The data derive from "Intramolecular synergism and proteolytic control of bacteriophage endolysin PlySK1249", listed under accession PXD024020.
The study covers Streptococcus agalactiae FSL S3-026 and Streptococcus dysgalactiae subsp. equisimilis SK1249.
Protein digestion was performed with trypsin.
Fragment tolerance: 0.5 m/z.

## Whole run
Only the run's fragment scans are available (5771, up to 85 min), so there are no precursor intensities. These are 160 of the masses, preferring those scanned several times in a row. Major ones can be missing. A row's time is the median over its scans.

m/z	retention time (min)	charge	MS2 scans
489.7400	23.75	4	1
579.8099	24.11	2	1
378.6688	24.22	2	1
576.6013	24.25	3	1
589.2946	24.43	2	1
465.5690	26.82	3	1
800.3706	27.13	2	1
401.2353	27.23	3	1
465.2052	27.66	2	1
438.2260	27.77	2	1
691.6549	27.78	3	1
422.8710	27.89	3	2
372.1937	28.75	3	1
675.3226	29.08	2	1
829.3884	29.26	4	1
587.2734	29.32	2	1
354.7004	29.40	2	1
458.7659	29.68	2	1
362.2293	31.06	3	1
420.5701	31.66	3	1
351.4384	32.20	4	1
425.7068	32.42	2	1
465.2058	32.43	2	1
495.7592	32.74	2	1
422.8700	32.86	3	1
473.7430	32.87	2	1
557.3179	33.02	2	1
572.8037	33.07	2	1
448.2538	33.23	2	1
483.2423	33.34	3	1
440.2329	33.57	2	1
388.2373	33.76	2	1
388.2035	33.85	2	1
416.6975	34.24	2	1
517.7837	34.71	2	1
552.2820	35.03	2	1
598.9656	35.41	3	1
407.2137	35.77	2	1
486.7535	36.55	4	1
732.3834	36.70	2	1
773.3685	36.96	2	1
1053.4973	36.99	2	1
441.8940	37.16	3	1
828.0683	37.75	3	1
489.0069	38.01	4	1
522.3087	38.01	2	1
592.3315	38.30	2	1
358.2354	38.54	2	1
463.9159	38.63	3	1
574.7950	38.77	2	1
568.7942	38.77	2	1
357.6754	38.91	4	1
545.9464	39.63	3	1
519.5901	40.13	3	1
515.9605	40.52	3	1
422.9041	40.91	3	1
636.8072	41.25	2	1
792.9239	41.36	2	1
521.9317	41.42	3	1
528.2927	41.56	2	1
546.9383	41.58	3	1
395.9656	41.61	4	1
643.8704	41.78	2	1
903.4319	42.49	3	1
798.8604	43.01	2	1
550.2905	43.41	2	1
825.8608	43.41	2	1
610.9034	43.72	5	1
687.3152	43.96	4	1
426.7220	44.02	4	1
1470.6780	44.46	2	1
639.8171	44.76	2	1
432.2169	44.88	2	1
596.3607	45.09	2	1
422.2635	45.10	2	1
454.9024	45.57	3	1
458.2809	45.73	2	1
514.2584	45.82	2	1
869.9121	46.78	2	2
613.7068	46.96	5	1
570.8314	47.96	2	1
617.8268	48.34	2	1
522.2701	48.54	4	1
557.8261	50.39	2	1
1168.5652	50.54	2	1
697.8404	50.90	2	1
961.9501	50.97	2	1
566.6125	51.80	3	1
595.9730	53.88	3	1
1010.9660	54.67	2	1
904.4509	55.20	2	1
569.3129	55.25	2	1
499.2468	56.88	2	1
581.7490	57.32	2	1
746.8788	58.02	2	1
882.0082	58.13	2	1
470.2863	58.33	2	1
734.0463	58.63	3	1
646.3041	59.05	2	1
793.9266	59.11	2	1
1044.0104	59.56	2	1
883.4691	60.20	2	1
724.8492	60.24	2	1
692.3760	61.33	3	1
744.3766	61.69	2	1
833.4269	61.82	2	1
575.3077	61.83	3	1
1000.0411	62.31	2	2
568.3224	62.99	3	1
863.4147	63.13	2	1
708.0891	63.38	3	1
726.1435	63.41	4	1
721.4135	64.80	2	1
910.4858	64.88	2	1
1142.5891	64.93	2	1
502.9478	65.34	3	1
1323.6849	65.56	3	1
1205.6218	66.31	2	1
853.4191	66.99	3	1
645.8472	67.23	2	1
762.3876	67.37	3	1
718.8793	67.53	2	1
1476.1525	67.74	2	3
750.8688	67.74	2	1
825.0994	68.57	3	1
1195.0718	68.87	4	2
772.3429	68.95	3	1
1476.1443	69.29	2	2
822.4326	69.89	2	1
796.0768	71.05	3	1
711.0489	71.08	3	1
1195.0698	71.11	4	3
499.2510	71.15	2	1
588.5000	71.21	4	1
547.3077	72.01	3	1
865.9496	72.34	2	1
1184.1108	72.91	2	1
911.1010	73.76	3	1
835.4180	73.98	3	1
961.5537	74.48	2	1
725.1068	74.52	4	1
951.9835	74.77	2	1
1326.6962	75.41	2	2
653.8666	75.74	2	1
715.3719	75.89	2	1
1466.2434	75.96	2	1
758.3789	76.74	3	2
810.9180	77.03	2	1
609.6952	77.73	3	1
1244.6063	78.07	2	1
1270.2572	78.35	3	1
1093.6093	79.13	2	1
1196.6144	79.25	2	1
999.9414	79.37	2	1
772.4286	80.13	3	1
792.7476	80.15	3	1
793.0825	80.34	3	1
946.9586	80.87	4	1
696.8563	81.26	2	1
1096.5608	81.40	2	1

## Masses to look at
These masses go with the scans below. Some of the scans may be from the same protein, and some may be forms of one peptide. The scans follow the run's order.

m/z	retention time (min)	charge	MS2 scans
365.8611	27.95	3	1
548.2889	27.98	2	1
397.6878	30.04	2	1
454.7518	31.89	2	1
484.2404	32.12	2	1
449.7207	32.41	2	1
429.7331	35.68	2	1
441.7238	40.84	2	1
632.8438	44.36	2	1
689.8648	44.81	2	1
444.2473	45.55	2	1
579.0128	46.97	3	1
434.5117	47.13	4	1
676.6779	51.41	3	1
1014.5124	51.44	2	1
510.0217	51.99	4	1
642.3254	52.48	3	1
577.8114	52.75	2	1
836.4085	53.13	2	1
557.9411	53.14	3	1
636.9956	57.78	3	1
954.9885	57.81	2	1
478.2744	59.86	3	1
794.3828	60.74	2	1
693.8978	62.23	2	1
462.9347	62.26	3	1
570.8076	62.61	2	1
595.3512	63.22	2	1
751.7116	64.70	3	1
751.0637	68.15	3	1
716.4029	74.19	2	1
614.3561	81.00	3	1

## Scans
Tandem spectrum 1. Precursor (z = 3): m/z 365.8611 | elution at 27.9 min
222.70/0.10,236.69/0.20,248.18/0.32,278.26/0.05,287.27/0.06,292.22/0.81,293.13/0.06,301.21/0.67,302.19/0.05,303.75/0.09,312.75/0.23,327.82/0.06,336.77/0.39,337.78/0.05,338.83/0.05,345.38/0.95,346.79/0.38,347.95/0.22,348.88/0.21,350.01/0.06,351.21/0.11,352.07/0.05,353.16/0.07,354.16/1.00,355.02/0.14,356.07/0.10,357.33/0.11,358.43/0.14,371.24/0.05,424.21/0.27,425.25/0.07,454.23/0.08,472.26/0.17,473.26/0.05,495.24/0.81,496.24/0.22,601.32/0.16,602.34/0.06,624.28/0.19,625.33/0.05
Best candidate: KELTEANYK
Posterior probability: 99%
Source protein: Foldase protein PrsA (prsA, Q8E602)
Ion assignments:
222.70/0.10 none,236.69/0.20 b4 2+,248.18/0.32 y4 2+,278.26/0.05 none,287.27/0.06 none,292.22/0.81 y2-H2O or b5-H2O 2+,293.13/0.06 none,301.21/0.67 b5 2+,302.19/0.05 none,303.75/0.09 y5-H2O 2+,312.75/0.23 y5 2+,327.82/0.06 none,336.77/0.39 b6 2+,337.78/0.05 none,338.83/0.05 none,345.38/0.95 none,346.79/0.38 none,347.95/0.22 none,348.88/0.21 none,350.01/0.06 none,351.21/0.11 none,352.07/0.05 none,353.16/0.07 b3-H2O,354.16/1.00 b3-NH3 or y6-H2O 2+,355.02/0.14 none,356.07/0.10 none,357.33/0.11 none,358.43/0.14 none,371.24/0.05 b3,424.21/0.27 y3,425.25/0.07 y3 M+1,454.23/0.08 b4-H2O,472.26/0.17 b4,473.26/0.05 b4 M+1,495.24/0.81 y4,496.24/0.22 y4 M+1,601.32/0.16 b5,602.34/0.06 b5 M+1,624.28/0.19 y5,625.33/0.05 y5 M+1

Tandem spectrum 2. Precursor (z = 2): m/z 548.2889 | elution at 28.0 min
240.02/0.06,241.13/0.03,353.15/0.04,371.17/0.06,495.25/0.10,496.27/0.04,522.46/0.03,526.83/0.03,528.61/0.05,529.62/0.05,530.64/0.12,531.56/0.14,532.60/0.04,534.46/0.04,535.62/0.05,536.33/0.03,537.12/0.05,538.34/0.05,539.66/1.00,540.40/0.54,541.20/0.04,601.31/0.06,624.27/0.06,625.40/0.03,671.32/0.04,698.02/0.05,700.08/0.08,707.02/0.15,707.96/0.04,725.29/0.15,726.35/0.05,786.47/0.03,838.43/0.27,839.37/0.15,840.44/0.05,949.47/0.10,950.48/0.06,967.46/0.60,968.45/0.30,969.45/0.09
The same neutral mass as scan 1, at another charge and at about the same time. The peaks in common include scan 1's b3, b5, y4 and y5.
Best candidate: KELTEANYK
Posterior probability: 99%
Source protein: Foldase protein PrsA (prsA, Q8E602)
Ion assignments:
240.02/0.06 none,241.13/0.03 none,353.15/0.04 b3-H2O,371.17/0.06 b3,495.25/0.10 y4,496.27/0.04 y4 M+1,522.46/0.03 none,526.83/0.03 none,528.61/0.05 none,529.62/0.05 none,530.64/0.12 none,531.56/0.14 none,532.60/0.04 none,534.46/0.04 none,535.62/0.05 none,536.33/0.03 none,537.12/0.05 none,538.34/0.05 none,539.66/1.00 precursor-H2O 2+,540.40/0.54 none,541.20/0.04 none,601.31/0.06 b5,624.27/0.06 y5,625.40/0.03 y5 M+1,671.32/0.04 none,698.02/0.05 none,700.08/0.08 none,707.02/0.15 none,707.96/0.04 none,725.29/0.15 y6,726.35/0.05 y6 M+1,786.47/0.03 b7,838.43/0.27 y7,839.37/0.15 y7 M+1,840.44/0.05 none,949.47/0.10 b8,950.48/0.06 none,967.46/0.60 y8,968.45/0.30 y8 M+1,969.45/0.09 none

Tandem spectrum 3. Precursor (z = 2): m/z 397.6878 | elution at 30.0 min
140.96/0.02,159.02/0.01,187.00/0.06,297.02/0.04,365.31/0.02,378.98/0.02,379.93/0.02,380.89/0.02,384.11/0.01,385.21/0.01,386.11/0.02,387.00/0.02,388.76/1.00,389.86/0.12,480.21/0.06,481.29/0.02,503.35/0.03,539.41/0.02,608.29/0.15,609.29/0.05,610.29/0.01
Best candidate: ADGADFAK
Posterior probability: 90%
Source protein: Foldase protein PrsA (prsA, Q8E602)
Ion assignments:
140.96/0.02 none,159.02/0.01 none,187.00/0.06 b2,297.02/0.04 b4-H2O,365.31/0.02 none,378.98/0.02 none,379.93/0.02 none,380.89/0.02 none,384.11/0.01 none,385.21/0.01 none,386.11/0.02 none,387.00/0.02 none,388.76/1.00 precursor-H2O 2+,389.86/0.12 none,480.21/0.06 y4,481.29/0.02 y4 M+1,503.35/0.03 none,539.41/0.02 none,608.29/0.15 y6,609.29/0.05 y6 M+1,610.29/0.01 none

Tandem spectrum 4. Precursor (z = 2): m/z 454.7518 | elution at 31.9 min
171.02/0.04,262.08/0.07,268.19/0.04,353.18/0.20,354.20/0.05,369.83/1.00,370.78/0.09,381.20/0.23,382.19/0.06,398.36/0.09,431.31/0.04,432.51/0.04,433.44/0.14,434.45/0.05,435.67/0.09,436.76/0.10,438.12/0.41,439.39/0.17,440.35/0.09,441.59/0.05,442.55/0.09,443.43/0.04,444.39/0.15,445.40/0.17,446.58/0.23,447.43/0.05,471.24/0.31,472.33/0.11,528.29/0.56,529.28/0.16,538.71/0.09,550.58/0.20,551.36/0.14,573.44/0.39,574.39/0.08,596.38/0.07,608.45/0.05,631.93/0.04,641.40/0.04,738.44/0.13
Best candidate: no peptide assigned

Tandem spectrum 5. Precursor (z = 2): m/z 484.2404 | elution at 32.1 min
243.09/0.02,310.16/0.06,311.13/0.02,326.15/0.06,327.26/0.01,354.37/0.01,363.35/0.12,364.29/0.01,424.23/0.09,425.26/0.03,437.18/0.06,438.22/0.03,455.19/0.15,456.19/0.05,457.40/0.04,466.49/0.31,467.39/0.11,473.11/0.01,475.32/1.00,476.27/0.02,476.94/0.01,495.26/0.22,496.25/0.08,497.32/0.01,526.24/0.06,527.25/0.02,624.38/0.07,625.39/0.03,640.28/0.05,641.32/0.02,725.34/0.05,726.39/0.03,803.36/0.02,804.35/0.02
Relative to scan 1, the neutral mass is about 128.10 Da lighter. Shared peaks include that scan's y3, y4 and y5. Shifted by that mass: scan 1's b3 to 243.09 (b2 here).
Best candidate: ELTEANYK
Posterior probability: 99%
Source protein: Foldase protein PrsA (prsA, Q8E602)
Ion assignments:
243.09/0.02 b2,310.16/0.06 y2,311.13/0.02 none,326.15/0.06 b3-H2O,327.26/0.01 none,354.37/0.01 none,363.35/0.12 y6 2+,364.29/0.01 none,424.23/0.09 y3,425.26/0.03 y3 M+1,437.18/0.06 none,438.22/0.03 none,455.19/0.15 b4-H2O,456.19/0.05 b4-H2O M+1,457.40/0.04 none,466.49/0.31 none,467.39/0.11 none,473.11/0.01 none,475.32/1.00 precursor-H2O 2+,476.27/0.02 none,476.94/0.01 none,495.26/0.22 y4,496.25/0.08 y4 M+1,497.32/0.01 none,526.24/0.06 b5-H2O,527.25/0.02 none,624.38/0.07 y5,625.39/0.03 y5 M+1,640.28/0.05 b6-H2O,641.32/0.02 none,725.34/0.05 y6,726.39/0.03 y6 M+1,803.36/0.02 b7-H2O,804.35/0.02 none

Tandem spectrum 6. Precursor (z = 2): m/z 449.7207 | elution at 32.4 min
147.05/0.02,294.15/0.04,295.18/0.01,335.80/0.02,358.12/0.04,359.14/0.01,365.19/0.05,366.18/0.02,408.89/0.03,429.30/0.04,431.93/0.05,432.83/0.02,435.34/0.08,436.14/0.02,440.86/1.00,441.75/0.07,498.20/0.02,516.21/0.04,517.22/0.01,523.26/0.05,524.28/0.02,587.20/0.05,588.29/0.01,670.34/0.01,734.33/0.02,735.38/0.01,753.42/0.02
Best candidate: EVM[Oxidation]SAAFK
Posterior probability: 99%
Source protein: Foldase protein PrsA (prsA, Q8E602)
Ion assignments:
147.05/0.02 y1,294.15/0.04 y2,295.18/0.01 none,335.80/0.02 y6 2+,358.12/0.04 b3-H2O,359.14/0.01 b3-H2O M+1,365.19/0.05 y3,366.18/0.02 y3 M+1,408.89/0.03 none,429.30/0.04 none,431.93/0.05 none,432.83/0.02 none,435.34/0.08 none,436.14/0.02 none,440.86/1.00 precursor-H2O 2+,441.75/0.07 none,498.20/0.02 none,516.21/0.04 b5-H2O,517.22/0.01 b5-H2O M+1,523.26/0.05 y5,524.28/0.02 y5 M+1,587.20/0.05 b6-H2O,588.29/0.01 b6-H2O M+1,670.34/0.01 none,734.33/0.02 b7-H2O,735.38/0.01 b7-H2O M+1,753.42/0.02 none

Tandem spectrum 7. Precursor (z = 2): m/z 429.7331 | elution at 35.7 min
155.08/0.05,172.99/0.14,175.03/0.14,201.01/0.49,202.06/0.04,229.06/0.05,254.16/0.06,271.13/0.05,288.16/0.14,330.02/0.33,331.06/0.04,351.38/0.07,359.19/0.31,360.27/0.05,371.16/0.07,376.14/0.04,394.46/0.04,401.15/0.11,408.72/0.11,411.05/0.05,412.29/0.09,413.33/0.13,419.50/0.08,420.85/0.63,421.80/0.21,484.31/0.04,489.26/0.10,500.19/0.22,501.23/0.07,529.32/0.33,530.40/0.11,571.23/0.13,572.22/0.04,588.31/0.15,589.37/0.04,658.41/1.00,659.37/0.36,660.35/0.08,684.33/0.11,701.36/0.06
Best candidate: AEEVAALR
Posterior probability: 90%
Source protein: Small ribosomal subunit protein uS5 (rpsE, Q8E7S4)
Ion assignments:
155.08/0.05 none,172.99/0.14 a2,175.03/0.14 y1,201.01/0.49 b2,202.06/0.04 none,229.06/0.05 none,254.16/0.06 none,271.13/0.05 y2-NH3,288.16/0.14 y2,330.02/0.33 b3,331.06/0.04 none,351.38/0.07 none,359.19/0.31 y3,360.27/0.05 y3 M+1,371.16/0.07 none,376.14/0.04 none,394.46/0.04 none,401.15/0.11 a4,408.72/0.11 none,411.05/0.05 b4-H2O,412.29/0.09 none,413.33/0.13 none,419.50/0.08 none,420.85/0.63 precursor-H2O 2+,421.80/0.21 none,484.31/0.04 none,489.26/0.10 none,500.19/0.22 b5,501.23/0.07 b5 M+1,529.32/0.33 y5,530.40/0.11 y5 M+1,571.23/0.13 b6,572.22/0.04 b6 M+1,588.31/0.15 none,589.37/0.04 none,658.41/1.00 y6,659.37/0.36 y6 M+1,660.35/0.08 none,684.33/0.11 b7,701.36/0.06 none

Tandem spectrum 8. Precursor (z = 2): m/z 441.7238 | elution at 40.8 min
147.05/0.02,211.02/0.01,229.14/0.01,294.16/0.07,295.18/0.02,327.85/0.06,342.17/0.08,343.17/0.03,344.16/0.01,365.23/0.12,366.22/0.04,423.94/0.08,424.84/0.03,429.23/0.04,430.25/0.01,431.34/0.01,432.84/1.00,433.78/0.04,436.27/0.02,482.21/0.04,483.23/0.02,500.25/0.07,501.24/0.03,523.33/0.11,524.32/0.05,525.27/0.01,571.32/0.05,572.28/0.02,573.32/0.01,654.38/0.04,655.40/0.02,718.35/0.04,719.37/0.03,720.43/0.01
Against scan 6, this peptide measures about 15.99 Da lighter. The peaks in common include that scan's y1, y2, y3 and y5. Shifted by that mass, divided by the ion's charge: scan 6's y6 2+ to 327.85.
Best candidate: EVMSAAFK
Posterior probability: 99%
Source protein: Foldase protein PrsA (prsA, Q8E602)
Ion assignments:
147.05/0.02 y1,211.02/0.01 none,229.14/0.01 b2,294.16/0.07 y2,295.18/0.02 none,327.85/0.06 y6 2+,342.17/0.08 b3-H2O,343.17/0.03 none,344.16/0.01 none,365.23/0.12 y3,366.22/0.04 y3 M+1,423.94/0.08 none,424.84/0.03 none,429.23/0.04 b4-H2O,430.25/0.01 b4-H2O M+1,431.34/0.01 none,432.84/1.00 precursor-H2O 2+,433.78/0.04 none,436.27/0.02 y4,482.21/0.04 none,483.23/0.02 none,500.25/0.07 b5-H2O,501.24/0.03 none,523.33/0.11 y5,524.32/0.05 y5 M+1,525.27/0.01 none,571.32/0.05 b6-H2O,572.28/0.02 none,573.32/0.01 none,654.38/0.04 y6,655.40/0.02 y6 M+1,718.35/0.04 b7-H2O,719.37/0.03 none,720.43/0.01 none

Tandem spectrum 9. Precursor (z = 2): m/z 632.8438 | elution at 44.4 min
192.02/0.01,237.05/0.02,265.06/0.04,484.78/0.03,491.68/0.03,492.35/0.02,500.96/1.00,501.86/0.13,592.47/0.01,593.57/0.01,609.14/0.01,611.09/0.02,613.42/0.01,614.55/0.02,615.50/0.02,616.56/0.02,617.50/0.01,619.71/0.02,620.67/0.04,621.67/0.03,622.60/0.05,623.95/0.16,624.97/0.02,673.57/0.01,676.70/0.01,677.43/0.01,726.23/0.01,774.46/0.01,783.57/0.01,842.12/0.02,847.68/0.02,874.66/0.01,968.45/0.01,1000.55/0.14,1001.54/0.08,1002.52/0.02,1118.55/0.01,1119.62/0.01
Best candidate: YTPETSVQVIK
Posterior probability: 65%
Not ruled out: something unlisted (35%)
Source protein: Foldase protein PrsA (prsA, Q8E602), if the peptide is right
Ion assignments:
192.02/0.01 none,237.05/0.02 none,265.06/0.04 b2,484.78/0.03 none,491.68/0.03 y9-H2O 2+,492.35/0.02 none,500.96/1.00 y9 2+,501.86/0.13 none,592.47/0.01 none,593.57/0.01 none,609.14/0.01 none,611.09/0.02 none,613.42/0.01 none,614.55/0.02 none,615.50/0.02 none,616.56/0.02 none,617.50/0.01 none,619.71/0.02 none,620.67/0.04 none,621.67/0.03 none,622.60/0.05 none,623.95/0.16 precursor-H2O 2+,624.97/0.02 none,673.57/0.01 none,676.70/0.01 none,677.43/0.01 none,726.23/0.01 none,774.46/0.01 none,783.57/0.01 none,842.12/0.02 none,847.68/0.02 none,874.66/0.01 none,968.45/0.01 none,1000.55/0.14 y9,1001.54/0.08 y9 M+1,1002.52/0.02 none,1118.55/0.01 none,1119.62/0.01 none

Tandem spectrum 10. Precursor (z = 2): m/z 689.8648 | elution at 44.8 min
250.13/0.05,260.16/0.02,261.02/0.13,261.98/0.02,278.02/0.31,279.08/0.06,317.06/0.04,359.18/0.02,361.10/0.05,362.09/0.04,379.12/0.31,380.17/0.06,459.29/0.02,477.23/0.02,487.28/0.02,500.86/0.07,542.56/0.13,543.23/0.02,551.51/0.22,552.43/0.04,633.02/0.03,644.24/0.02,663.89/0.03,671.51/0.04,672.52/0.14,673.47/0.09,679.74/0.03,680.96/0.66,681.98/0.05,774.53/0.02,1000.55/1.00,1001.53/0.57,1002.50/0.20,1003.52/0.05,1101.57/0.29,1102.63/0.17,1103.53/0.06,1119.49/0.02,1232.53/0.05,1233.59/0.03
Best candidate: NYTPETSVQVIK
Posterior probability: 99%
Source protein: Foldase protein PrsA (prsA, Q8E602)
Ion assignments:
250.13/0.05 a2,260.16/0.02 none,261.02/0.13 b2-NH3,261.98/0.02 none,278.02/0.31 b2,279.08/0.06 none,317.06/0.04 none,359.18/0.02 y3,361.10/0.05 b3-H2O,362.09/0.04 none,379.12/0.31 b3,380.17/0.06 b3 M+1,459.29/0.02 b4-NH3,477.23/0.02 none,487.28/0.02 y4,500.86/0.07 y9 2+,542.56/0.13 y10-H2O 2+,543.23/0.02 none,551.51/0.22 y10 2+,552.43/0.04 none,633.02/0.03 y11 2+,644.24/0.02 none,663.89/0.03 none,671.51/0.04 none,672.52/0.14 none,673.47/0.09 none,679.74/0.03 none,680.96/0.66 precursor-H2O 2+,681.98/0.05 none,774.53/0.02 y7,1000.55/1.00 y9,1001.53/0.57 y9 M+1,1002.50/0.20 none,1003.52/0.05 none,1101.57/0.29 y10,1102.63/0.17 y10 M+1,1103.53/0.06 none,1119.49/0.02 b10,1232.53/0.05 b11,1233.59/0.03 b11 M+1

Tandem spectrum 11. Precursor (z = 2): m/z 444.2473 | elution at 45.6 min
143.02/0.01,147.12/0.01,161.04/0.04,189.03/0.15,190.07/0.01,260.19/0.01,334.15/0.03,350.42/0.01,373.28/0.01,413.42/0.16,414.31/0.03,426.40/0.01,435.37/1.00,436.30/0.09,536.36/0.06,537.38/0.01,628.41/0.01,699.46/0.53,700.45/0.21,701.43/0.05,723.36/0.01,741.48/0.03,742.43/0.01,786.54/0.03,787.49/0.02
Best candidate: TSYYIIK
Posterior probability: 99%
Source protein: Foldase protein PrsA (prsA, Q8E602)
Ion assignments:
143.02/0.01 none,147.12/0.01 y1,161.04/0.04 a2,189.03/0.15 b2,190.07/0.01 none,260.19/0.01 y2,334.15/0.03 b3-H2O,350.42/0.01 none,373.28/0.01 y3,413.42/0.16 none,414.31/0.03 none,426.40/0.01 none,435.37/1.00 precursor-H2O 2+,436.30/0.09 none,536.36/0.06 y4,537.38/0.01 y4 M+1,628.41/0.01 none,699.46/0.53 y5,700.45/0.21 y5 M+1,701.43/0.05 none,723.36/0.01 b6-H2O,741.48/0.03 b6,742.43/0.01 b6 M+1,786.54/0.03 y6,787.49/0.02 y6 M+1

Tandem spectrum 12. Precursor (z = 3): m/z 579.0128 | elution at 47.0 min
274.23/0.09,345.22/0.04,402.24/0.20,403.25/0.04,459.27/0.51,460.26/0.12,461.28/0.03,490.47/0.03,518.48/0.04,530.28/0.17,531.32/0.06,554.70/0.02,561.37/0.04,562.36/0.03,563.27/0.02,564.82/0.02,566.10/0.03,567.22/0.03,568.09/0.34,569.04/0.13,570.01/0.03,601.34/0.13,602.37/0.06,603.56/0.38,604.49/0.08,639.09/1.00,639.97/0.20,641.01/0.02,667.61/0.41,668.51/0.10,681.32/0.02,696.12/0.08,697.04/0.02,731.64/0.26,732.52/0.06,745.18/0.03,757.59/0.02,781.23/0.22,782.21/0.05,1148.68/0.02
Best candidate: VLLKPAVEGAGVAAGGAVR
Posterior probability: 99%
Source protein: Small ribosomal subunit protein uS5 (rpsE, Q8E7S4)
Ion assignments:
274.23/0.09 y2,345.22/0.04 y3,402.24/0.20 y4,403.25/0.04 y4 M+1,459.27/0.51 y5,460.26/0.12 y5 M+1,461.28/0.03 none,490.47/0.03 none,518.48/0.04 b11 2+,530.28/0.17 y6,531.32/0.06 y6 M+1,554.70/0.02 none,561.37/0.04 none,562.36/0.03 none,563.27/0.02 none,564.82/0.02 none,566.10/0.03 none,567.22/0.03 none,568.09/0.34 b12 2+,569.04/0.13 none,570.01/0.03 none,601.34/0.13 y7,602.37/0.06 y7 M+1,603.56/0.38 b13 2+,604.49/0.08 none,639.09/1.00 b14 2+,639.97/0.20 none,641.01/0.02 none,667.61/0.41 b15 2+,668.51/0.10 none,681.32/0.02 none,696.12/0.08 b16 2+,697.04/0.02 none,731.64/0.26 b17 2+,732.52/0.06 none,745.18/0.03 none,757.59/0.02 none,781.23/0.22 b18 2+,782.21/0.05 none,1148.68/0.02 none

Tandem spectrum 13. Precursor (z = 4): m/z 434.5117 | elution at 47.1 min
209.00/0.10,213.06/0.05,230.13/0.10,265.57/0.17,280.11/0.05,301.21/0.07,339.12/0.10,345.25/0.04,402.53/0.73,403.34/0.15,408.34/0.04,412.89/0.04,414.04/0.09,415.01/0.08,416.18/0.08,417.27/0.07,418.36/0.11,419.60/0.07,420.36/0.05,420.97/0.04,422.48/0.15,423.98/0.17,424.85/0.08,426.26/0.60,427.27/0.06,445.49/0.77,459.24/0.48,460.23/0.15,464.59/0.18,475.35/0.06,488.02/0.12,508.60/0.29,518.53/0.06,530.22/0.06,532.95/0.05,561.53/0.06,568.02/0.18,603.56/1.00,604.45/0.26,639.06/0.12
The same neutral mass as scan 12, in a different charge state and at about the same time. Recurring here: that scan's b11 2+, b12 2+, b13 2+, b14 2+, y3, y4, y5 and y6.
Best candidate: VLLKPAVEGAGVAAGGAVR
Posterior probability: 99%
Source protein: Small ribosomal subunit protein uS5 (rpsE, Q8E7S4)
Ion assignments:
209.00/0.10 none,213.06/0.05 b2,230.13/0.10 y5 2+,265.57/0.17 none,280.11/0.05 none,301.21/0.07 y7 2+,339.12/0.10 none,345.25/0.04 y3,402.53/0.73 y4,403.34/0.15 y4 M+1,408.34/0.04 none,412.89/0.04 none,414.04/0.09 none,415.01/0.08 none,416.18/0.08 none,417.27/0.07 none,418.36/0.11 none,419.60/0.07 none,420.36/0.05 none,420.97/0.04 none,422.48/0.15 none,423.98/0.17 none,424.85/0.08 none,426.26/0.60 b8 2+ or a4,427.27/0.06 none,445.49/0.77 b9-H2O 2+,459.24/0.48 y5,460.23/0.15 y5 M+1,464.59/0.18 none,475.35/0.06 none,488.02/0.12 none,508.60/0.29 y17 3+,518.53/0.06 b11 2+,530.22/0.06 y6,532.95/0.05 none,561.53/0.06 none,568.02/0.18 b12 2+,603.56/1.00 b13 2+,604.45/0.26 none,639.06/0.12 b14 2+

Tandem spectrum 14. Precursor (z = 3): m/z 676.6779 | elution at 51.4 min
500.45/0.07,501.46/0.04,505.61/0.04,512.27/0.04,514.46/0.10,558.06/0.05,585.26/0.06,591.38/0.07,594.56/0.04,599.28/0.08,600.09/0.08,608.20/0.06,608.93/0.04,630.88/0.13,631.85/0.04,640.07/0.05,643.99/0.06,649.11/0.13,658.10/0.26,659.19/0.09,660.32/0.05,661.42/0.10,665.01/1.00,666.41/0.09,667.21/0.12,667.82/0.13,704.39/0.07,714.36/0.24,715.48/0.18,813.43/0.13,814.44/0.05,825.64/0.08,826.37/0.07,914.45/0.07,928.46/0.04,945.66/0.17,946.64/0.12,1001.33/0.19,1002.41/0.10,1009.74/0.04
Best candidate: LDKNGVSDVVSTVDSTTYK
Posterior probability: 99%
Source protein: Foldase protein PrsA (prsA, Q8E602)
Ion assignments:
500.45/0.07 none,501.46/0.04 none,505.61/0.04 none,512.27/0.04 y4,514.46/0.10 b10 2+,558.06/0.05 none,585.26/0.06 none,591.38/0.07 none,594.56/0.04 none,599.28/0.08 y5,600.09/0.08 none,608.20/0.06 none,608.93/0.04 none,630.88/0.13 none,631.85/0.04 none,640.07/0.05 none,643.99/0.06 none,649.11/0.13 none,658.10/0.26 y12 2+ or b13 2+,659.19/0.09 none,660.32/0.05 none,661.42/0.10 none,665.01/1.00 none,666.41/0.09 none,667.21/0.12 none,667.82/0.13 none,704.39/0.07 none,714.36/0.24 y6 or b7,715.48/0.18 none,813.43/0.13 y7,814.44/0.05 y7 M+1,825.64/0.08 none,826.37/0.07 none,914.45/0.07 y8,928.46/0.04 b9,945.66/0.17 none,946.64/0.12 none,1001.33/0.19 y9,1002.41/0.10 y9 M+1,1009.74/0.04 none

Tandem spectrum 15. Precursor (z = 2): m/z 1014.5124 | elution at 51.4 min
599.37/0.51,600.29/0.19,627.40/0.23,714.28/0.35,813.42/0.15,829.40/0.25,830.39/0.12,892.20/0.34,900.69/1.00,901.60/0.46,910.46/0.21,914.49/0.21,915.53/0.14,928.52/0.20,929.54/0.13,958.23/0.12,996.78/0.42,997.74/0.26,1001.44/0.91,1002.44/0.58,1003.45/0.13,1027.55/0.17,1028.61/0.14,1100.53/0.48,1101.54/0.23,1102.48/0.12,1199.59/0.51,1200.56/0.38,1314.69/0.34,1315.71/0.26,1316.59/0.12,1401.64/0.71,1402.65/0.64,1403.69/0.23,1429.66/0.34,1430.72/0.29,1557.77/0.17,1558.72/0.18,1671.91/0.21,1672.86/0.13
The same neutral mass as scan 14, in a different charge state and at about the same time. Shared peaks include that scan's b9, y5, y7, y8 and y9.
Best candidate: LDKNGVSDVVSTVDSTTYK
Posterior probability: 99%
Source protein: Foldase protein PrsA (prsA, Q8E602)
Ion assignments:
599.37/0.51 y5,600.29/0.19 y5 M+1,627.40/0.23 b6,714.28/0.35 y6,813.42/0.15 y7,829.40/0.25 b8,830.39/0.12 b8 M+1,892.20/0.34 none,900.69/1.00 y17 2+,901.60/0.46 none,910.46/0.21 b9-H2O,914.49/0.21 y8,915.53/0.14 y8 M+1,928.52/0.20 b9,929.54/0.13 b9 M+1,958.23/0.12 y18 2+,996.78/0.42 none,997.74/0.26 none,1001.44/0.91 y9,1002.44/0.58 y9 M+1,1003.45/0.13 none,1027.55/0.17 b10,1028.61/0.14 none,1100.53/0.48 y10,1101.54/0.23 y10 M+1,1102.48/0.12 none,1199.59/0.51 y11,1200.56/0.38 y11 M+1,1314.69/0.34 y12 or b13,1315.71/0.26 none,1316.59/0.12 none,1401.64/0.71 y13,1402.65/0.64 y13 M+1,1403.69/0.23 none,1429.66/0.34 b14,1430.72/0.29 b14 M+1,1557.77/0.17 y15,1558.72/0.18 y15 M+1,1671.91/0.21 y16,1672.86/0.13 y16 M+1

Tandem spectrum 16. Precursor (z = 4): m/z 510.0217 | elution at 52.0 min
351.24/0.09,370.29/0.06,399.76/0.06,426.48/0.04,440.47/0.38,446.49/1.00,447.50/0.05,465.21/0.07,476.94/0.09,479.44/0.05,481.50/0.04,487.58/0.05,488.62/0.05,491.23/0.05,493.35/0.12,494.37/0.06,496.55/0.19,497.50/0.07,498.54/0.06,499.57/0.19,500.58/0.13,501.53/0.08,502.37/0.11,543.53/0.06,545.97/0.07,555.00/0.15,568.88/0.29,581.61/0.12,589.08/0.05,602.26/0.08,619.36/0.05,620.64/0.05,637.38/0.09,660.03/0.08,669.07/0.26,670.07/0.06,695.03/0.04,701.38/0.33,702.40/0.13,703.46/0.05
Best candidate: KNMVEVPMVGTTIPHEVR
Posterior probability: 99%
Source protein: Small ribosomal subunit protein uS5 (rpsE, Q8E7S4)
Ion assignments:
351.24/0.09 b6 2+,370.29/0.06 none,399.76/0.06 none,426.48/0.04 none,440.47/0.38 none,446.49/1.00 y12 3+,447.50/0.05 none,465.21/0.07 none,476.94/0.09 y8 2+,479.44/0.05 none,481.50/0.04 none,487.58/0.05 none,488.62/0.05 none,491.23/0.05 none,493.35/0.12 none,494.37/0.06 none,496.55/0.19 none,497.50/0.07 none,498.54/0.06 none,499.57/0.19 none,500.58/0.13 none,501.53/0.08 none,502.37/0.11 none,543.53/0.06 none,545.97/0.07 none,555.00/0.15 y10 2+,568.88/0.29 none,581.61/0.12 none,589.08/0.05 none,602.26/0.08 b5,619.36/0.05 y5-H2O,620.64/0.05 none,637.38/0.09 y5,660.03/0.08 none,669.07/0.26 y12 2+,670.07/0.06 none,695.03/0.04 none,701.38/0.33 b6,702.40/0.13 b6 M+1,703.46/0.05 none

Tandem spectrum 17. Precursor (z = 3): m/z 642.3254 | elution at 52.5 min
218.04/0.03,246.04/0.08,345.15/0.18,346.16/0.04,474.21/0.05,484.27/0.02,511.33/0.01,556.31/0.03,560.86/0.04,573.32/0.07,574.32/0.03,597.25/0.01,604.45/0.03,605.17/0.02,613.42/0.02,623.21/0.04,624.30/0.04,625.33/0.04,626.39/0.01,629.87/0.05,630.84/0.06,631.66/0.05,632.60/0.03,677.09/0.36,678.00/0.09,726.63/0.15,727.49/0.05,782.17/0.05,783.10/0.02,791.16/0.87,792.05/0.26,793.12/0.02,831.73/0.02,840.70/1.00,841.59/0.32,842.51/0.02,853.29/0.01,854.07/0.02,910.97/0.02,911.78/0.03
Best candidate: NMVEVPM[Oxidation]VGTTIPHEVR
Posterior probability: 90%
Source protein: Small ribosomal subunit protein uS5 (rpsE, Q8E7S4)
Ion assignments:
218.04/0.03 a2,246.04/0.08 b2,345.15/0.18 b3,346.16/0.04 none,474.21/0.05 b4,484.27/0.02 none,511.33/0.01 none,556.31/0.03 b5-NH3,560.86/0.04 y15 3+,573.32/0.07 b5,574.32/0.03 b5 M+1,597.25/0.01 none,604.45/0.03 y16 3+,605.17/0.02 none,613.42/0.02 none,623.21/0.04 none,624.30/0.04 none,625.33/0.04 none,626.39/0.01 none,629.87/0.05 none,630.84/0.06 none,631.66/0.05 none,632.60/0.03 none,677.09/0.36 y12 2+,678.00/0.09 none,726.63/0.15 y13 2+,727.49/0.05 none,782.17/0.05 none,783.10/0.02 none,791.16/0.87 y14 2+,792.05/0.26 none,793.12/0.02 none,831.73/0.02 none,840.70/1.00 y15 2+,841.59/0.32 none,842.51/0.02 none,853.29/0.01 none,854.07/0.02 none,910.97/0.02 none,911.78/0.03 none

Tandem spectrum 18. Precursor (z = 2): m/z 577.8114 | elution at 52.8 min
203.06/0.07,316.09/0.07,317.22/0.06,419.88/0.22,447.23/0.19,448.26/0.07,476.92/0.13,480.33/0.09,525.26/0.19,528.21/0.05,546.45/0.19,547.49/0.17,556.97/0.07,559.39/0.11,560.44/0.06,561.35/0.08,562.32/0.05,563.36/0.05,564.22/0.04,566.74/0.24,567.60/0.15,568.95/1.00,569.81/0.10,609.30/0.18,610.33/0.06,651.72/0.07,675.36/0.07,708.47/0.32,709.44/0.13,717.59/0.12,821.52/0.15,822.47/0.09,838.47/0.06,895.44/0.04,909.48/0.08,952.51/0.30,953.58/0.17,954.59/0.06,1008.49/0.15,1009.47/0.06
Best candidate: TTMLVEYAVK
Posterior probability: 99%
Source protein: Foldase protein PrsA (prsA, Q8E602)
Ion assignments:
203.06/0.07 b2,316.09/0.07 b3-H2O,317.22/0.06 none,419.88/0.22 none,447.23/0.19 b4,448.26/0.07 b4 M+1,476.92/0.13 y8 2+,480.33/0.09 y4,525.26/0.19 none,528.21/0.05 b5-H2O,546.45/0.19 b5,547.49/0.17 none,556.97/0.07 none,559.39/0.11 none,560.44/0.06 none,561.35/0.08 none,562.32/0.05 none,563.36/0.05 none,564.22/0.04 none,566.74/0.24 none,567.60/0.15 none,568.95/1.00 precursor-H2O 2+,569.81/0.10 none,609.30/0.18 y5,610.33/0.06 y5 M+1,651.72/0.07 none,675.36/0.07 b6,708.47/0.32 y6,709.44/0.13 y6 M+1,717.59/0.12 none,821.52/0.15 y7,822.47/0.09 y7 M+1,838.47/0.06 b7,895.44/0.04 none,909.48/0.08 b8,952.51/0.30 y8,953.58/0.17 y8 M+1,954.59/0.06 none,1008.49/0.15 b9,1009.47/0.06 b9 M+1

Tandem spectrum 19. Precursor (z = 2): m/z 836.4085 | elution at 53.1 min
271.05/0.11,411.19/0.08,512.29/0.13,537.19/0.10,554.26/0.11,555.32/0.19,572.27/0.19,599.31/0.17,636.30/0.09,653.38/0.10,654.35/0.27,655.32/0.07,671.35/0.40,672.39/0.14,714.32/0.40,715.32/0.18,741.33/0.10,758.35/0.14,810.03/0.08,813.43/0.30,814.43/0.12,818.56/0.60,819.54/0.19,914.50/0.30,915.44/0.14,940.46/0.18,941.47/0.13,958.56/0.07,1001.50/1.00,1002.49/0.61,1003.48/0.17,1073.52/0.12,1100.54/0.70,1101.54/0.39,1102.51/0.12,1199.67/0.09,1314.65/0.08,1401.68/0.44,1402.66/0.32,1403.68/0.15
Relative to scan 15, this peptide measures about 356.21 Da lighter. The peaks in common include that scan's y5, y6, y7, y8, y9, y10, y11 and y13. Shifted by that mass: scan 15's b6 to 271.05 (b3 here), b9 to 572.27 (b6 here), b10 to 671.35 (b7 here), b14 to 1073.52 (b11 here).
Best candidate: NGVSDVVSTVDSTTYK
Posterior probability: 99%
Source protein: Foldase protein PrsA (prsA, Q8E602)
Ion assignments:
271.05/0.11 b3,411.19/0.08 y3,512.29/0.13 y4,537.19/0.10 none,554.26/0.11 b6-H2O,555.32/0.19 b6-NH3,572.27/0.19 b6,599.31/0.17 y5,636.30/0.09 none,653.38/0.10 b7-H2O,654.35/0.27 b7-NH3,655.32/0.07 b7-NH3 M+1,671.35/0.40 b7,672.39/0.14 b7 M+1,714.32/0.40 y6,715.32/0.18 y6 M+1,741.33/0.10 b8-NH3,758.35/0.14 b8,810.03/0.08 none,813.43/0.30 y7,814.43/0.12 y7 M+1,818.56/0.60 none,819.54/0.19 none,914.50/0.30 y8,915.44/0.14 y8 M+1,940.46/0.18 b10-H2O,941.47/0.13 none,958.56/0.07 b10,1001.50/1.00 y9,1002.49/0.61 y9 M+1,1003.48/0.17 none,1073.52/0.12 b11,1100.54/0.70 y10,1101.54/0.39 y10 M+1,1102.51/0.12 none,1199.67/0.09 y11,1314.65/0.08 y12,1401.68/0.44 y13,1402.66/0.32 y13 M+1,1403.68/0.15 none

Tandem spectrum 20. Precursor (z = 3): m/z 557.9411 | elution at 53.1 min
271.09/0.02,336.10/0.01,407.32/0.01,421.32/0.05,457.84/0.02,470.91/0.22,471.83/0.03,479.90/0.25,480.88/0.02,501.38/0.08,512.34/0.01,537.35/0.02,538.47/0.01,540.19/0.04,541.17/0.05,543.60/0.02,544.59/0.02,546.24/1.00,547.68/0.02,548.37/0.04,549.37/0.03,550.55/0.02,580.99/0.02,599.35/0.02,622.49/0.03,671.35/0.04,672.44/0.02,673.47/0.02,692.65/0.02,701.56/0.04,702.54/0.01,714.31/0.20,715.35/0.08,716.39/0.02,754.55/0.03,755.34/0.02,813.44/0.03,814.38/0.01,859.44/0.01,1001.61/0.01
The same neutral mass as scan 19, at another charge and at about the same time. The peaks in common include that scan's b7, y5, y6 and y7.
Best candidate: NGVSDVVSTVDSTTYK
Posterior probability: 99%
Source protein: Foldase protein PrsA (prsA, Q8E602)
Ion assignments:
271.09/0.02 none,336.10/0.01 none,407.32/0.01 none,421.32/0.05 b9-H2O 2+,457.84/0.02 none,470.91/0.22 b10-H2O 2+,471.83/0.03 none,479.90/0.25 b10 2+,480.88/0.02 none,501.38/0.08 y9 2+,512.34/0.01 none,537.35/0.02 b11 2+,538.47/0.01 none,540.19/0.04 none,541.17/0.05 none,543.60/0.02 none,544.59/0.02 none,546.24/1.00 none,547.68/0.02 none,548.37/0.04 none,549.37/0.03 none,550.55/0.02 none,580.99/0.02 none,599.35/0.02 y5,622.49/0.03 b13-H2O 2+,671.35/0.04 b7,672.44/0.02 b7 M+1,673.47/0.02 none,692.65/0.02 none,701.56/0.04 y13 2+,702.54/0.01 none,714.31/0.20 y6,715.35/0.08 y6 M+1,716.39/0.02 none,754.55/0.03 b15-H2O 2+,755.34/0.02 none,813.44/0.03 y7,814.38/0.01 y7 M+1,859.44/0.01 b9,1001.61/0.01 none

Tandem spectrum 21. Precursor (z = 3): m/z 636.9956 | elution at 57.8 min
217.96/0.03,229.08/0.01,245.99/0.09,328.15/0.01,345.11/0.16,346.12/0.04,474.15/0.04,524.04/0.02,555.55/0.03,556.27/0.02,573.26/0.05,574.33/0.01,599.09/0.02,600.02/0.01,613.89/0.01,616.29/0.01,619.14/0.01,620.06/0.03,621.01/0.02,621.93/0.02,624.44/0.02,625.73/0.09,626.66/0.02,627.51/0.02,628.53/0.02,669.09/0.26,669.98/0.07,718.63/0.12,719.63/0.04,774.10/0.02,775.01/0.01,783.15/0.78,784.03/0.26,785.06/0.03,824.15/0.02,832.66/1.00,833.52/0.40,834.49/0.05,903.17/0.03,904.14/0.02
Against scan 17, the neutral mass is about 15.99 Da lighter. The peaks in common include scan 17's b2, b3, b4 and b5. Shifted by that mass, divided by the ion's charge: that scan's y12 2+ to 669.09, y13 2+ to 718.63, y14 2+ to 783.15, y15 2+ to 832.66.
Best candidate: NMVEVPMVGTTIPHEVR
Posterior probability: 90%
Source protein: Small ribosomal subunit protein uS5 (rpsE, Q8E7S4)
Ion assignments:
217.96/0.03 a2,229.08/0.01 none,245.99/0.09 b2,328.15/0.01 none,345.11/0.16 b3,346.12/0.04 none,474.15/0.04 b4,524.04/0.02 none,555.55/0.03 none,556.27/0.02 none,573.26/0.05 b5,574.33/0.01 b5 M+1,599.09/0.02 none,600.02/0.01 none,613.89/0.01 none,616.29/0.01 none,619.14/0.01 none,620.06/0.03 none,621.01/0.02 none,621.93/0.02 none,624.44/0.02 none,625.73/0.09 none,626.66/0.02 none,627.51/0.02 none,628.53/0.02 none,669.09/0.26 y12 2+,669.98/0.07 none,718.63/0.12 y13 2+,719.63/0.04 none,774.10/0.02 y14-H2O 2+,775.01/0.01 none,783.15/0.78 y14 2+,784.03/0.26 none,785.06/0.03 none,824.15/0.02 none,832.66/1.00 y15 2+,833.52/0.40 none,834.49/0.05 none,903.17/0.03 none,904.14/0.02 none

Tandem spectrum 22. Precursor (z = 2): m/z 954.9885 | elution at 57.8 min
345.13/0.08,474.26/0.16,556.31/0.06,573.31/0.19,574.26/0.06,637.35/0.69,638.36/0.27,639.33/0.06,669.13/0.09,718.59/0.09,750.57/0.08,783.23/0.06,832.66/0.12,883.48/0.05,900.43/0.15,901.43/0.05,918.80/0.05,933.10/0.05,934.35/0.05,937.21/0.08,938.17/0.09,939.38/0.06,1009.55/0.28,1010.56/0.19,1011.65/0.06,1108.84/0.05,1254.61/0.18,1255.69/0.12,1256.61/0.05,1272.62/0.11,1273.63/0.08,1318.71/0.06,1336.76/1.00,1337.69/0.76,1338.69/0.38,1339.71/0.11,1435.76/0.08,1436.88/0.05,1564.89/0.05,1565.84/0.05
The same neutral mass as scan 21, in a different charge state and at about the same time. Recurring here: that scan's b3, b4, b5, y12 2+, y13 2+ and y15 2+.
Best candidate: NMVEVPMVGTTIPHEVR
Posterior probability: 99%
Source protein: Small ribosomal subunit protein uS5 (rpsE, Q8E7S4)
Ion assignments:
345.13/0.08 b3,474.26/0.16 b4,556.31/0.06 b5-NH3,573.31/0.19 b5,574.26/0.06 b5 M+1,637.35/0.69 y5,638.36/0.27 y5 M+1,639.33/0.06 none,669.13/0.09 y12 2+,718.59/0.09 y13 2+,750.57/0.08 y6,783.23/0.06 none,832.66/0.12 y15 2+,883.48/0.05 b8-NH3,900.43/0.15 b8,901.43/0.05 b8 M+1,918.80/0.05 none,933.10/0.05 none,934.35/0.05 none,937.21/0.08 none,938.17/0.09 none,939.38/0.06 none,1009.55/0.28 y9,1010.56/0.19 y9 M+1,1011.65/0.06 none,1108.84/0.05 none,1254.61/0.18 b12-H2O,1255.69/0.12 b12-H2O M+1,1256.61/0.05 none,1272.62/0.11 b12,1273.63/0.08 b12 M+1,1318.71/0.06 y12-H2O,1336.76/1.00 y12,1337.69/0.76 y12 M+1,1338.69/0.38 none,1339.71/0.11 none,1435.76/0.08 y13,1436.88/0.05 y13 M+1,1564.89/0.05 y14,1565.84/0.05 y14 M+1

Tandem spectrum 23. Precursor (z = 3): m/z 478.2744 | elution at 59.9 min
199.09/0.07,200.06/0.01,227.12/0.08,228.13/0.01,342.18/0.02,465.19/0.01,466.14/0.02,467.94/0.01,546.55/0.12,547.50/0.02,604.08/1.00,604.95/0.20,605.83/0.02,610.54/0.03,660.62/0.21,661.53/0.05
Best candidate: no peptide assigned

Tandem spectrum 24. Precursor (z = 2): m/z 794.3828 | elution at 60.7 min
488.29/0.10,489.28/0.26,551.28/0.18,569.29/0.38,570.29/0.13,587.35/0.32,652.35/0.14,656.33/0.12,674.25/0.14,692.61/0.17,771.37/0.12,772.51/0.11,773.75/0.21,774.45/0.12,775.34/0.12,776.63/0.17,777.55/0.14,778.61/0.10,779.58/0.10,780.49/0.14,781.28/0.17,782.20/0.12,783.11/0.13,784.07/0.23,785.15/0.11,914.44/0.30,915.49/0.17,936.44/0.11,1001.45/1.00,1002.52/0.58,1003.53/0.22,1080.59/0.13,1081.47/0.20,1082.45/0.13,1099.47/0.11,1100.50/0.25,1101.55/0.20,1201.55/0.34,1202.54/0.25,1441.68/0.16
Best candidate: GDTITVSDFYDQVK
Posterior probability: 99%
Source protein: Foldase protein PrsA (prsA, Q8E602)
Ion assignments:
488.29/0.10 b5,489.28/0.26 y4,551.28/0.18 none,569.29/0.38 b6-H2O,570.29/0.13 b6-H2O M+1,587.35/0.32 b6,652.35/0.14 y5,656.33/0.12 b7-H2O,674.25/0.14 b7,692.61/0.17 none,771.37/0.12 b8-H2O,772.51/0.11 none,773.75/0.21 none,774.45/0.12 none,775.34/0.12 none,776.63/0.17 none,777.55/0.14 none,778.61/0.10 none,779.58/0.10 none,780.49/0.14 none,781.28/0.17 none,782.20/0.12 none,783.11/0.13 none,784.07/0.23 none,785.15/0.11 none,914.44/0.30 y7,915.49/0.17 y7 M+1,936.44/0.11 b9,1001.45/1.00 y8,1002.52/0.58 y8 M+1,1003.53/0.22 none,1080.59/0.13 none,1081.47/0.20 b10-H2O,1082.45/0.13 b10-H2O M+1,1099.47/0.11 b10,1100.50/0.25 y9,1101.55/0.20 y9 M+1,1201.55/0.34 y10,1202.54/0.25 y10 M+1,1441.68/0.16 b13

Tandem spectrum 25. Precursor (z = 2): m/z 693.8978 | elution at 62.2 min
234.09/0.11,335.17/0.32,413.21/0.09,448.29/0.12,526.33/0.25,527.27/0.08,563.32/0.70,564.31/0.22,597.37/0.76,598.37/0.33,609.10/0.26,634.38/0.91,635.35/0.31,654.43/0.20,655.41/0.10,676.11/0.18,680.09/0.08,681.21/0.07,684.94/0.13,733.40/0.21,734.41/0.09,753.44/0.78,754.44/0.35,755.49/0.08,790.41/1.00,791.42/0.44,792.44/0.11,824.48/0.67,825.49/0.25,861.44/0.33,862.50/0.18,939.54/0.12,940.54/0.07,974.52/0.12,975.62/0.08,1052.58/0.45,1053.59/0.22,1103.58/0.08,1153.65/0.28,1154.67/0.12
Best candidate: AVIELAGVADITSK
Posterior probability: 99%
Source protein: Small ribosomal subunit protein uS5 (rpsE, Q8E7S4)
Ion assignments:
234.09/0.11 y2,335.17/0.32 y3,413.21/0.09 b4,448.29/0.12 y4,526.33/0.25 b5,527.27/0.08 b5 M+1,563.32/0.70 y5,564.31/0.22 y5 M+1,597.37/0.76 b6,598.37/0.33 b6 M+1,609.10/0.26 y12 2+,634.38/0.91 y6,635.35/0.31 y6 M+1,654.43/0.20 b7,655.41/0.10 b7 M+1,676.11/0.18 none,680.09/0.08 none,681.21/0.07 none,684.94/0.13 precursor-H2O 2+,733.40/0.21 y7,734.41/0.09 y7 M+1,753.44/0.78 b8,754.44/0.35 b8 M+1,755.49/0.08 none,790.41/1.00 y8,791.42/0.44 y8 M+1,792.44/0.11 none,824.48/0.67 b9,825.49/0.25 b9 M+1,861.44/0.33 y9,862.50/0.18 y9 M+1,939.54/0.12 b10,940.54/0.07 b10 M+1,974.52/0.12 y10,975.62/0.08 y10 M+1,1052.58/0.45 b11,1053.59/0.22 b11 M+1,1103.58/0.08 y11,1153.65/0.28 b12,1154.67/0.12 b12 M+1

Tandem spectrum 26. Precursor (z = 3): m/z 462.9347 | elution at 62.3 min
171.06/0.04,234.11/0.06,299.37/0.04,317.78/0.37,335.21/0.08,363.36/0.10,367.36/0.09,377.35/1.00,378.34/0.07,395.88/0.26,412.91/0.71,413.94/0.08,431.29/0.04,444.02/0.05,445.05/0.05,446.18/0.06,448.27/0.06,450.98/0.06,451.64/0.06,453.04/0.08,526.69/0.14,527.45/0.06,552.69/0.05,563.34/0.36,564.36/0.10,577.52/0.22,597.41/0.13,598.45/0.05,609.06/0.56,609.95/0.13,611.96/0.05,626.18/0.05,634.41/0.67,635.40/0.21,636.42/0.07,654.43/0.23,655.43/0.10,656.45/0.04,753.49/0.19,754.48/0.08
Same neutral mass as scan 25, at another charge and at about the same time. Recurring here: that scan's b7, b8, y2, y3, y4, y5, y6 and y12 2+.
Best candidate: AVIELAGVADITSK
Posterior probability: 99%
Source protein: Small ribosomal subunit protein uS5 (rpsE, Q8E7S4)
Ion assignments:
171.06/0.04 b2,234.11/0.06 y2,299.37/0.04 none,317.78/0.37 y6 2+,335.21/0.08 y3,363.36/0.10 none,367.36/0.09 y7 2+,377.35/1.00 b8 2+,378.34/0.07 none,395.88/0.26 y8 2+,412.91/0.71 b9 2+,413.94/0.08 none,431.29/0.04 none,444.02/0.05 none,445.05/0.05 none,446.18/0.06 none,448.27/0.06 y4,450.98/0.06 none,451.64/0.06 none,453.04/0.08 none,526.69/0.14 b11 2+,527.45/0.06 none,552.69/0.05 none,563.34/0.36 y5,564.36/0.10 y5 M+1,577.52/0.22 b12 2+,597.41/0.13 b6,598.45/0.05 b6 M+1,609.06/0.56 y12 2+,609.95/0.13 none,611.96/0.05 b13-H2O 2+,626.18/0.05 none,634.41/0.67 y6,635.40/0.21 y6 M+1,636.42/0.07 none,654.43/0.23 b7,655.43/0.10 b7 M+1,656.45/0.04 none,753.49/0.19 b8,754.48/0.08 b8 M+1

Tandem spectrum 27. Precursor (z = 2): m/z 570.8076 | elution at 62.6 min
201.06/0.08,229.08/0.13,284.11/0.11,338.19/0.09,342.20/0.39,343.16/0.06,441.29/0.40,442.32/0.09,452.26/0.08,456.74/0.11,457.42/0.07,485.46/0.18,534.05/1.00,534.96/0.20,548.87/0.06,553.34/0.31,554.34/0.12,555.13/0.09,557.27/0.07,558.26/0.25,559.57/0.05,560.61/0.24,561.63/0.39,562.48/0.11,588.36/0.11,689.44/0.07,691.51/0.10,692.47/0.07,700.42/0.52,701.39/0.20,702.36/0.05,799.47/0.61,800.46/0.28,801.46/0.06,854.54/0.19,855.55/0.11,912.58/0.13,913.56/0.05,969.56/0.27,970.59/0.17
Best candidate: DLIVFTNYR
Posterior probability: 99%
Source protein: PH domain-containing protein (QP229_01560, A0AAW6XUS2)
Ion assignments:
201.06/0.08 a2,229.08/0.13 b2,284.11/0.11 none,338.19/0.09 y2,342.20/0.39 b3,343.16/0.06 none,441.29/0.40 b4,442.32/0.09 b4 M+1,452.26/0.08 y3,456.74/0.11 y7 2+,457.42/0.07 none,485.46/0.18 none,534.05/1.00 none,534.96/0.20 none,548.87/0.06 none,553.34/0.31 y4,554.34/0.12 y4 M+1,555.13/0.09 none,557.27/0.07 none,558.26/0.25 none,559.57/0.05 none,560.61/0.24 none,561.63/0.39 precursor-H2O 2+,562.48/0.11 none,588.36/0.11 b5,689.44/0.07 b6,691.51/0.10 none,692.47/0.07 none,700.42/0.52 y5,701.39/0.20 y5 M+1,702.36/0.05 none,799.47/0.61 y6,800.46/0.28 y6 M+1,801.46/0.06 none,854.54/0.19 none,855.55/0.11 none,912.58/0.13 y7,913.56/0.05 y7 M+1,969.56/0.27 none,970.59/0.17 none

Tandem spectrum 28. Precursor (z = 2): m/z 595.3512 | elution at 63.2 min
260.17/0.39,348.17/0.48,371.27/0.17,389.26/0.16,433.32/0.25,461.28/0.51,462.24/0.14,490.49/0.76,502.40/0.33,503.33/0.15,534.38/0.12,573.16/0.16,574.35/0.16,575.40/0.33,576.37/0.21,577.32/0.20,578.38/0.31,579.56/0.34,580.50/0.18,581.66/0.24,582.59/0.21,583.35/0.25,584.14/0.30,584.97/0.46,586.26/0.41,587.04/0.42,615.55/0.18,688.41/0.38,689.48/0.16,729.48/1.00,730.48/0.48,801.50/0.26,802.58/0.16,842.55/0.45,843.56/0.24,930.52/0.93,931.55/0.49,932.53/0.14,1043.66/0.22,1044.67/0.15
Best candidate: [Gln->pyro-Glu]-QVHINIIEIK
Posterior probability: 99%
Source protein: Small ribosomal subunit protein uS3 (rpsC, P66558)
Ion assignments:
260.17/0.39 y2,348.17/0.48 b3,371.27/0.17 y3-H2O,389.26/0.16 y3,433.32/0.25 a4,461.28/0.51 b4,462.24/0.14 b4 M+1,490.49/0.76 y8 2+,502.40/0.33 y4,503.33/0.15 none,534.38/0.12 none,573.16/0.16 none,574.35/0.16 none,575.40/0.33 b5,576.37/0.21 none,577.32/0.20 none,578.38/0.31 none,579.56/0.34 none,580.50/0.18 none,581.66/0.24 none,582.59/0.21 none,583.35/0.25 none,584.14/0.30 none,584.97/0.46 none,586.26/0.41 precursor-H2O 2+,587.04/0.42 none,615.55/0.18 y5,688.41/0.38 b6,689.48/0.16 b6 M+1,729.48/1.00 y6,730.48/0.48 y6 M+1,801.50/0.26 b7,802.58/0.16 b7 M+1,842.55/0.45 y7,843.56/0.24 y7 M+1,930.52/0.93 b8,931.55/0.49 b8 M+1,932.53/0.14 none,1043.66/0.22 b9,1044.67/0.15 b9 M+1

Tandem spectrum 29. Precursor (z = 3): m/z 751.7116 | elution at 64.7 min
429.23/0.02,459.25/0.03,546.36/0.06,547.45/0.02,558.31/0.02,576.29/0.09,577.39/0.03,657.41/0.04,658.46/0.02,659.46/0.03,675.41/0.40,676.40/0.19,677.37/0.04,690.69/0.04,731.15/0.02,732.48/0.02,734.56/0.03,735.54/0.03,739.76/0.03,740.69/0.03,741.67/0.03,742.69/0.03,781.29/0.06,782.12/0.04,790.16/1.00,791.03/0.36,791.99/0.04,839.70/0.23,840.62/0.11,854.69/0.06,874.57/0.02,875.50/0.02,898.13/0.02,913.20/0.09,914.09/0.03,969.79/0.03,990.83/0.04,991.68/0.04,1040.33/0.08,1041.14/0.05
Best candidate: TDVLFVPTDNNYSQLSNAVR
Posterior probability: 99%
Source protein: ABC transporter substrate-binding protein (NCTC9828_00389, A0AB74H2B8)
Ion assignments:
429.23/0.02 b4,459.25/0.03 y4,546.36/0.06 y5,547.45/0.02 y5 M+1,558.31/0.02 b5-H2O,576.29/0.09 b5 or y10 2+,577.39/0.03 none,657.41/0.04 b6-H2O,658.46/0.02 b6-H2O M+1,659.46/0.03 y6,675.41/0.40 b6,676.40/0.19 b6 M+1,677.37/0.04 none,690.69/0.04 none,731.15/0.02 none,732.48/0.02 none,734.56/0.03 none,735.54/0.03 none,739.76/0.03 none,740.69/0.03 none,741.67/0.03 y13 2+,742.69/0.03 none,781.29/0.06 none,782.12/0.04 none,790.16/1.00 y14 2+,791.03/0.36 none,791.99/0.04 none,839.70/0.23 y15 2+,840.62/0.11 none,854.69/0.06 b15 2+,874.57/0.02 y8,875.50/0.02 none,898.13/0.02 none,913.20/0.09 y16 2+,914.09/0.03 none,969.79/0.03 y17 2+,990.83/0.04 none,991.68/0.04 none,1040.33/0.08 none,1041.14/0.05 none

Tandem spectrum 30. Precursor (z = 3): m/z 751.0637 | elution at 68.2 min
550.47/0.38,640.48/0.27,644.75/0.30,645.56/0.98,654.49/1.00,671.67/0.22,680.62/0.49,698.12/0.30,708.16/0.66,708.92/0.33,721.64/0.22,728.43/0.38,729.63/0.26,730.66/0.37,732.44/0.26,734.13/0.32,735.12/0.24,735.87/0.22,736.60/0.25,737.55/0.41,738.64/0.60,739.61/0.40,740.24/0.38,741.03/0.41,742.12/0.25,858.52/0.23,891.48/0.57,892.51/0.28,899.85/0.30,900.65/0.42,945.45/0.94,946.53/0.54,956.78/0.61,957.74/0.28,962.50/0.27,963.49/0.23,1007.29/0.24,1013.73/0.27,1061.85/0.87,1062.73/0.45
Best candidate: unassigned

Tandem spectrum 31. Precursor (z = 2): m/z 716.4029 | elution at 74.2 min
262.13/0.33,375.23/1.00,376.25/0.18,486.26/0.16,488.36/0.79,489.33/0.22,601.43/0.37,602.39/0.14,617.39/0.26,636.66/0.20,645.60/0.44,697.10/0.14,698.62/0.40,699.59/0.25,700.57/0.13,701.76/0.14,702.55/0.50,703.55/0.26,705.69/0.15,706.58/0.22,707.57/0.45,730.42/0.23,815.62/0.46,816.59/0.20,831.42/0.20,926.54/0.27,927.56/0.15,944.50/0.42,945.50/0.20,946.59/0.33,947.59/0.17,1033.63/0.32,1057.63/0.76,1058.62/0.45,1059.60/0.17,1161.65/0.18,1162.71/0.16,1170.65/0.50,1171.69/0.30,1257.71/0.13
Best candidate: AAQQSMLTLILSR
Posterior probability: 99%
Source protein: Foldase protein PrsA (prsA, Q8E602)
Ion assignments:
262.13/0.33 y2,375.23/1.00 y3,376.25/0.18 y3 M+1,486.26/0.16 b5,488.36/0.79 y4,489.33/0.22 y4 M+1,601.43/0.37 y5,602.39/0.14 y5 M+1,617.39/0.26 b6,636.66/0.20 none,645.60/0.44 y11 2+,697.10/0.14 none,698.62/0.40 none,699.59/0.25 none,700.57/0.13 none,701.76/0.14 none,702.55/0.50 y6,703.55/0.26 y6 M+1,705.69/0.15 none,706.58/0.22 none,707.57/0.45 precursor-H2O 2+,730.42/0.23 b7,815.62/0.46 y7,816.59/0.20 y7 M+1,831.42/0.20 b8,926.54/0.27 b9-H2O,927.56/0.15 b9-H2O M+1,944.50/0.42 b9,945.50/0.20 b9 M+1,946.59/0.33 y8,947.59/0.17 y8 M+1,1033.63/0.32 y9,1057.63/0.76 b10,1058.62/0.45 b10 M+1,1059.60/0.17 none,1161.65/0.18 y10,1162.71/0.16 y10 M+1,1170.65/0.50 b11,1171.69/0.30 b11 M+1,1257.71/0.13 b12

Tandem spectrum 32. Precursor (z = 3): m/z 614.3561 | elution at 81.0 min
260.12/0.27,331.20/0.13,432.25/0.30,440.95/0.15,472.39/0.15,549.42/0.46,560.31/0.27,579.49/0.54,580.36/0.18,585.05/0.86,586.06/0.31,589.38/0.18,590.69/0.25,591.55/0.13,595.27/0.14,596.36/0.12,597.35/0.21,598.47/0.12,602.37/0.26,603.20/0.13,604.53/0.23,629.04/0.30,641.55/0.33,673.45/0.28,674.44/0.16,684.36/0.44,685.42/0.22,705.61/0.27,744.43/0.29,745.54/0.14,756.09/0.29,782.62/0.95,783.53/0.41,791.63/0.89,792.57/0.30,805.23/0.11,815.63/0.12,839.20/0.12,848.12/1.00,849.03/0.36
Best candidate: unidentified

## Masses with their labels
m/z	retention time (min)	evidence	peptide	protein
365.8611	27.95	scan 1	KELTEANYK	prsA
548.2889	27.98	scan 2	KELTEANYK	prsA
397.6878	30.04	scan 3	ADGADFAK	prsA
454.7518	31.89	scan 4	unknown	-
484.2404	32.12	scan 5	ELTEANYK	prsA
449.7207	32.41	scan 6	EVM[Oxidation]SAAFK	prsA
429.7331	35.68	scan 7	AEEVAALR	rpsE
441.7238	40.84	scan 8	EVMSAAFK	prsA
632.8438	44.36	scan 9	YTPETSVQVIK (uncertain)	prsA, if the peptide is right
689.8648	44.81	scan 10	NYTPETSVQVIK	prsA
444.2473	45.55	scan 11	TSYYIIK	prsA
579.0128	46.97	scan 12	VLLKPAVEGAGVAAGGAVR	rpsE
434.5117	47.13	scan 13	VLLKPAVEGAGVAAGGAVR	rpsE
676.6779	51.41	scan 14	LDKNGVSDVVSTVDSTTYK	prsA
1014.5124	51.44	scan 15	LDKNGVSDVVSTVDSTTYK	prsA
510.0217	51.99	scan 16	KNMVEVPMVGTTIPHEVR	rpsE
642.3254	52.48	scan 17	NMVEVPM[Oxidation]VGTTIPHEVR	rpsE
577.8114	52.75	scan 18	TTMLVEYAVK	prsA
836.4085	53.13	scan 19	NGVSDVVSTVDSTTYK	prsA
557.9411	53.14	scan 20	NGVSDVVSTVDSTTYK	prsA
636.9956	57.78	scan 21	NMVEVPMVGTTIPHEVR	rpsE
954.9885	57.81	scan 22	NMVEVPMVGTTIPHEVR	rpsE
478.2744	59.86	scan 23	unknown	-
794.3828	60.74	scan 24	GDTITVSDFYDQVK	prsA
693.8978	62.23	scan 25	AVIELAGVADITSK	rpsE
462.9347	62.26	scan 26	AVIELAGVADITSK	rpsE
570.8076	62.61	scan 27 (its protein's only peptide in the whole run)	DLIVFTNYR	PH domain-containing protein (A0AAW6XUS2) (rests on one peptide)
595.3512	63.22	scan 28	[Gln->pyro-Glu]-QVHINIIEIK	rpsC
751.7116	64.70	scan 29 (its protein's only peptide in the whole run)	TDVLFVPTDNNYSQLSNAVR	ABC transporter substrate-binding protein (A0AB74H2B8) (rests on one peptide)
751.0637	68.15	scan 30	unknown	-
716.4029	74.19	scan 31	AAQQSMLTLILSR	prsA
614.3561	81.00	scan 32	unknown	-

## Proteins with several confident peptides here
- Scans 1, 2, 3, 5, 6, 8, 10, 11, 14, 15, 18, 19, 20, 24 and 31: 11 peptides of Foldase protein PrsA (prsA, Q8E602). These scans cover residues 38-51, 55-67, 117-126, 131-139, 144-155, 171-178 and 205-238 of its 309 residues. Scan 9 may belong here too.
- Scans 7, 12, 13, 16, 17, 21, 22, 25 and 26: 5 peptides of Small ribosomal subunit protein uS5 (rpsE, Q8E7S4). These scans cover residues 68-85, 93-125 and 149-156 of its 164 residues.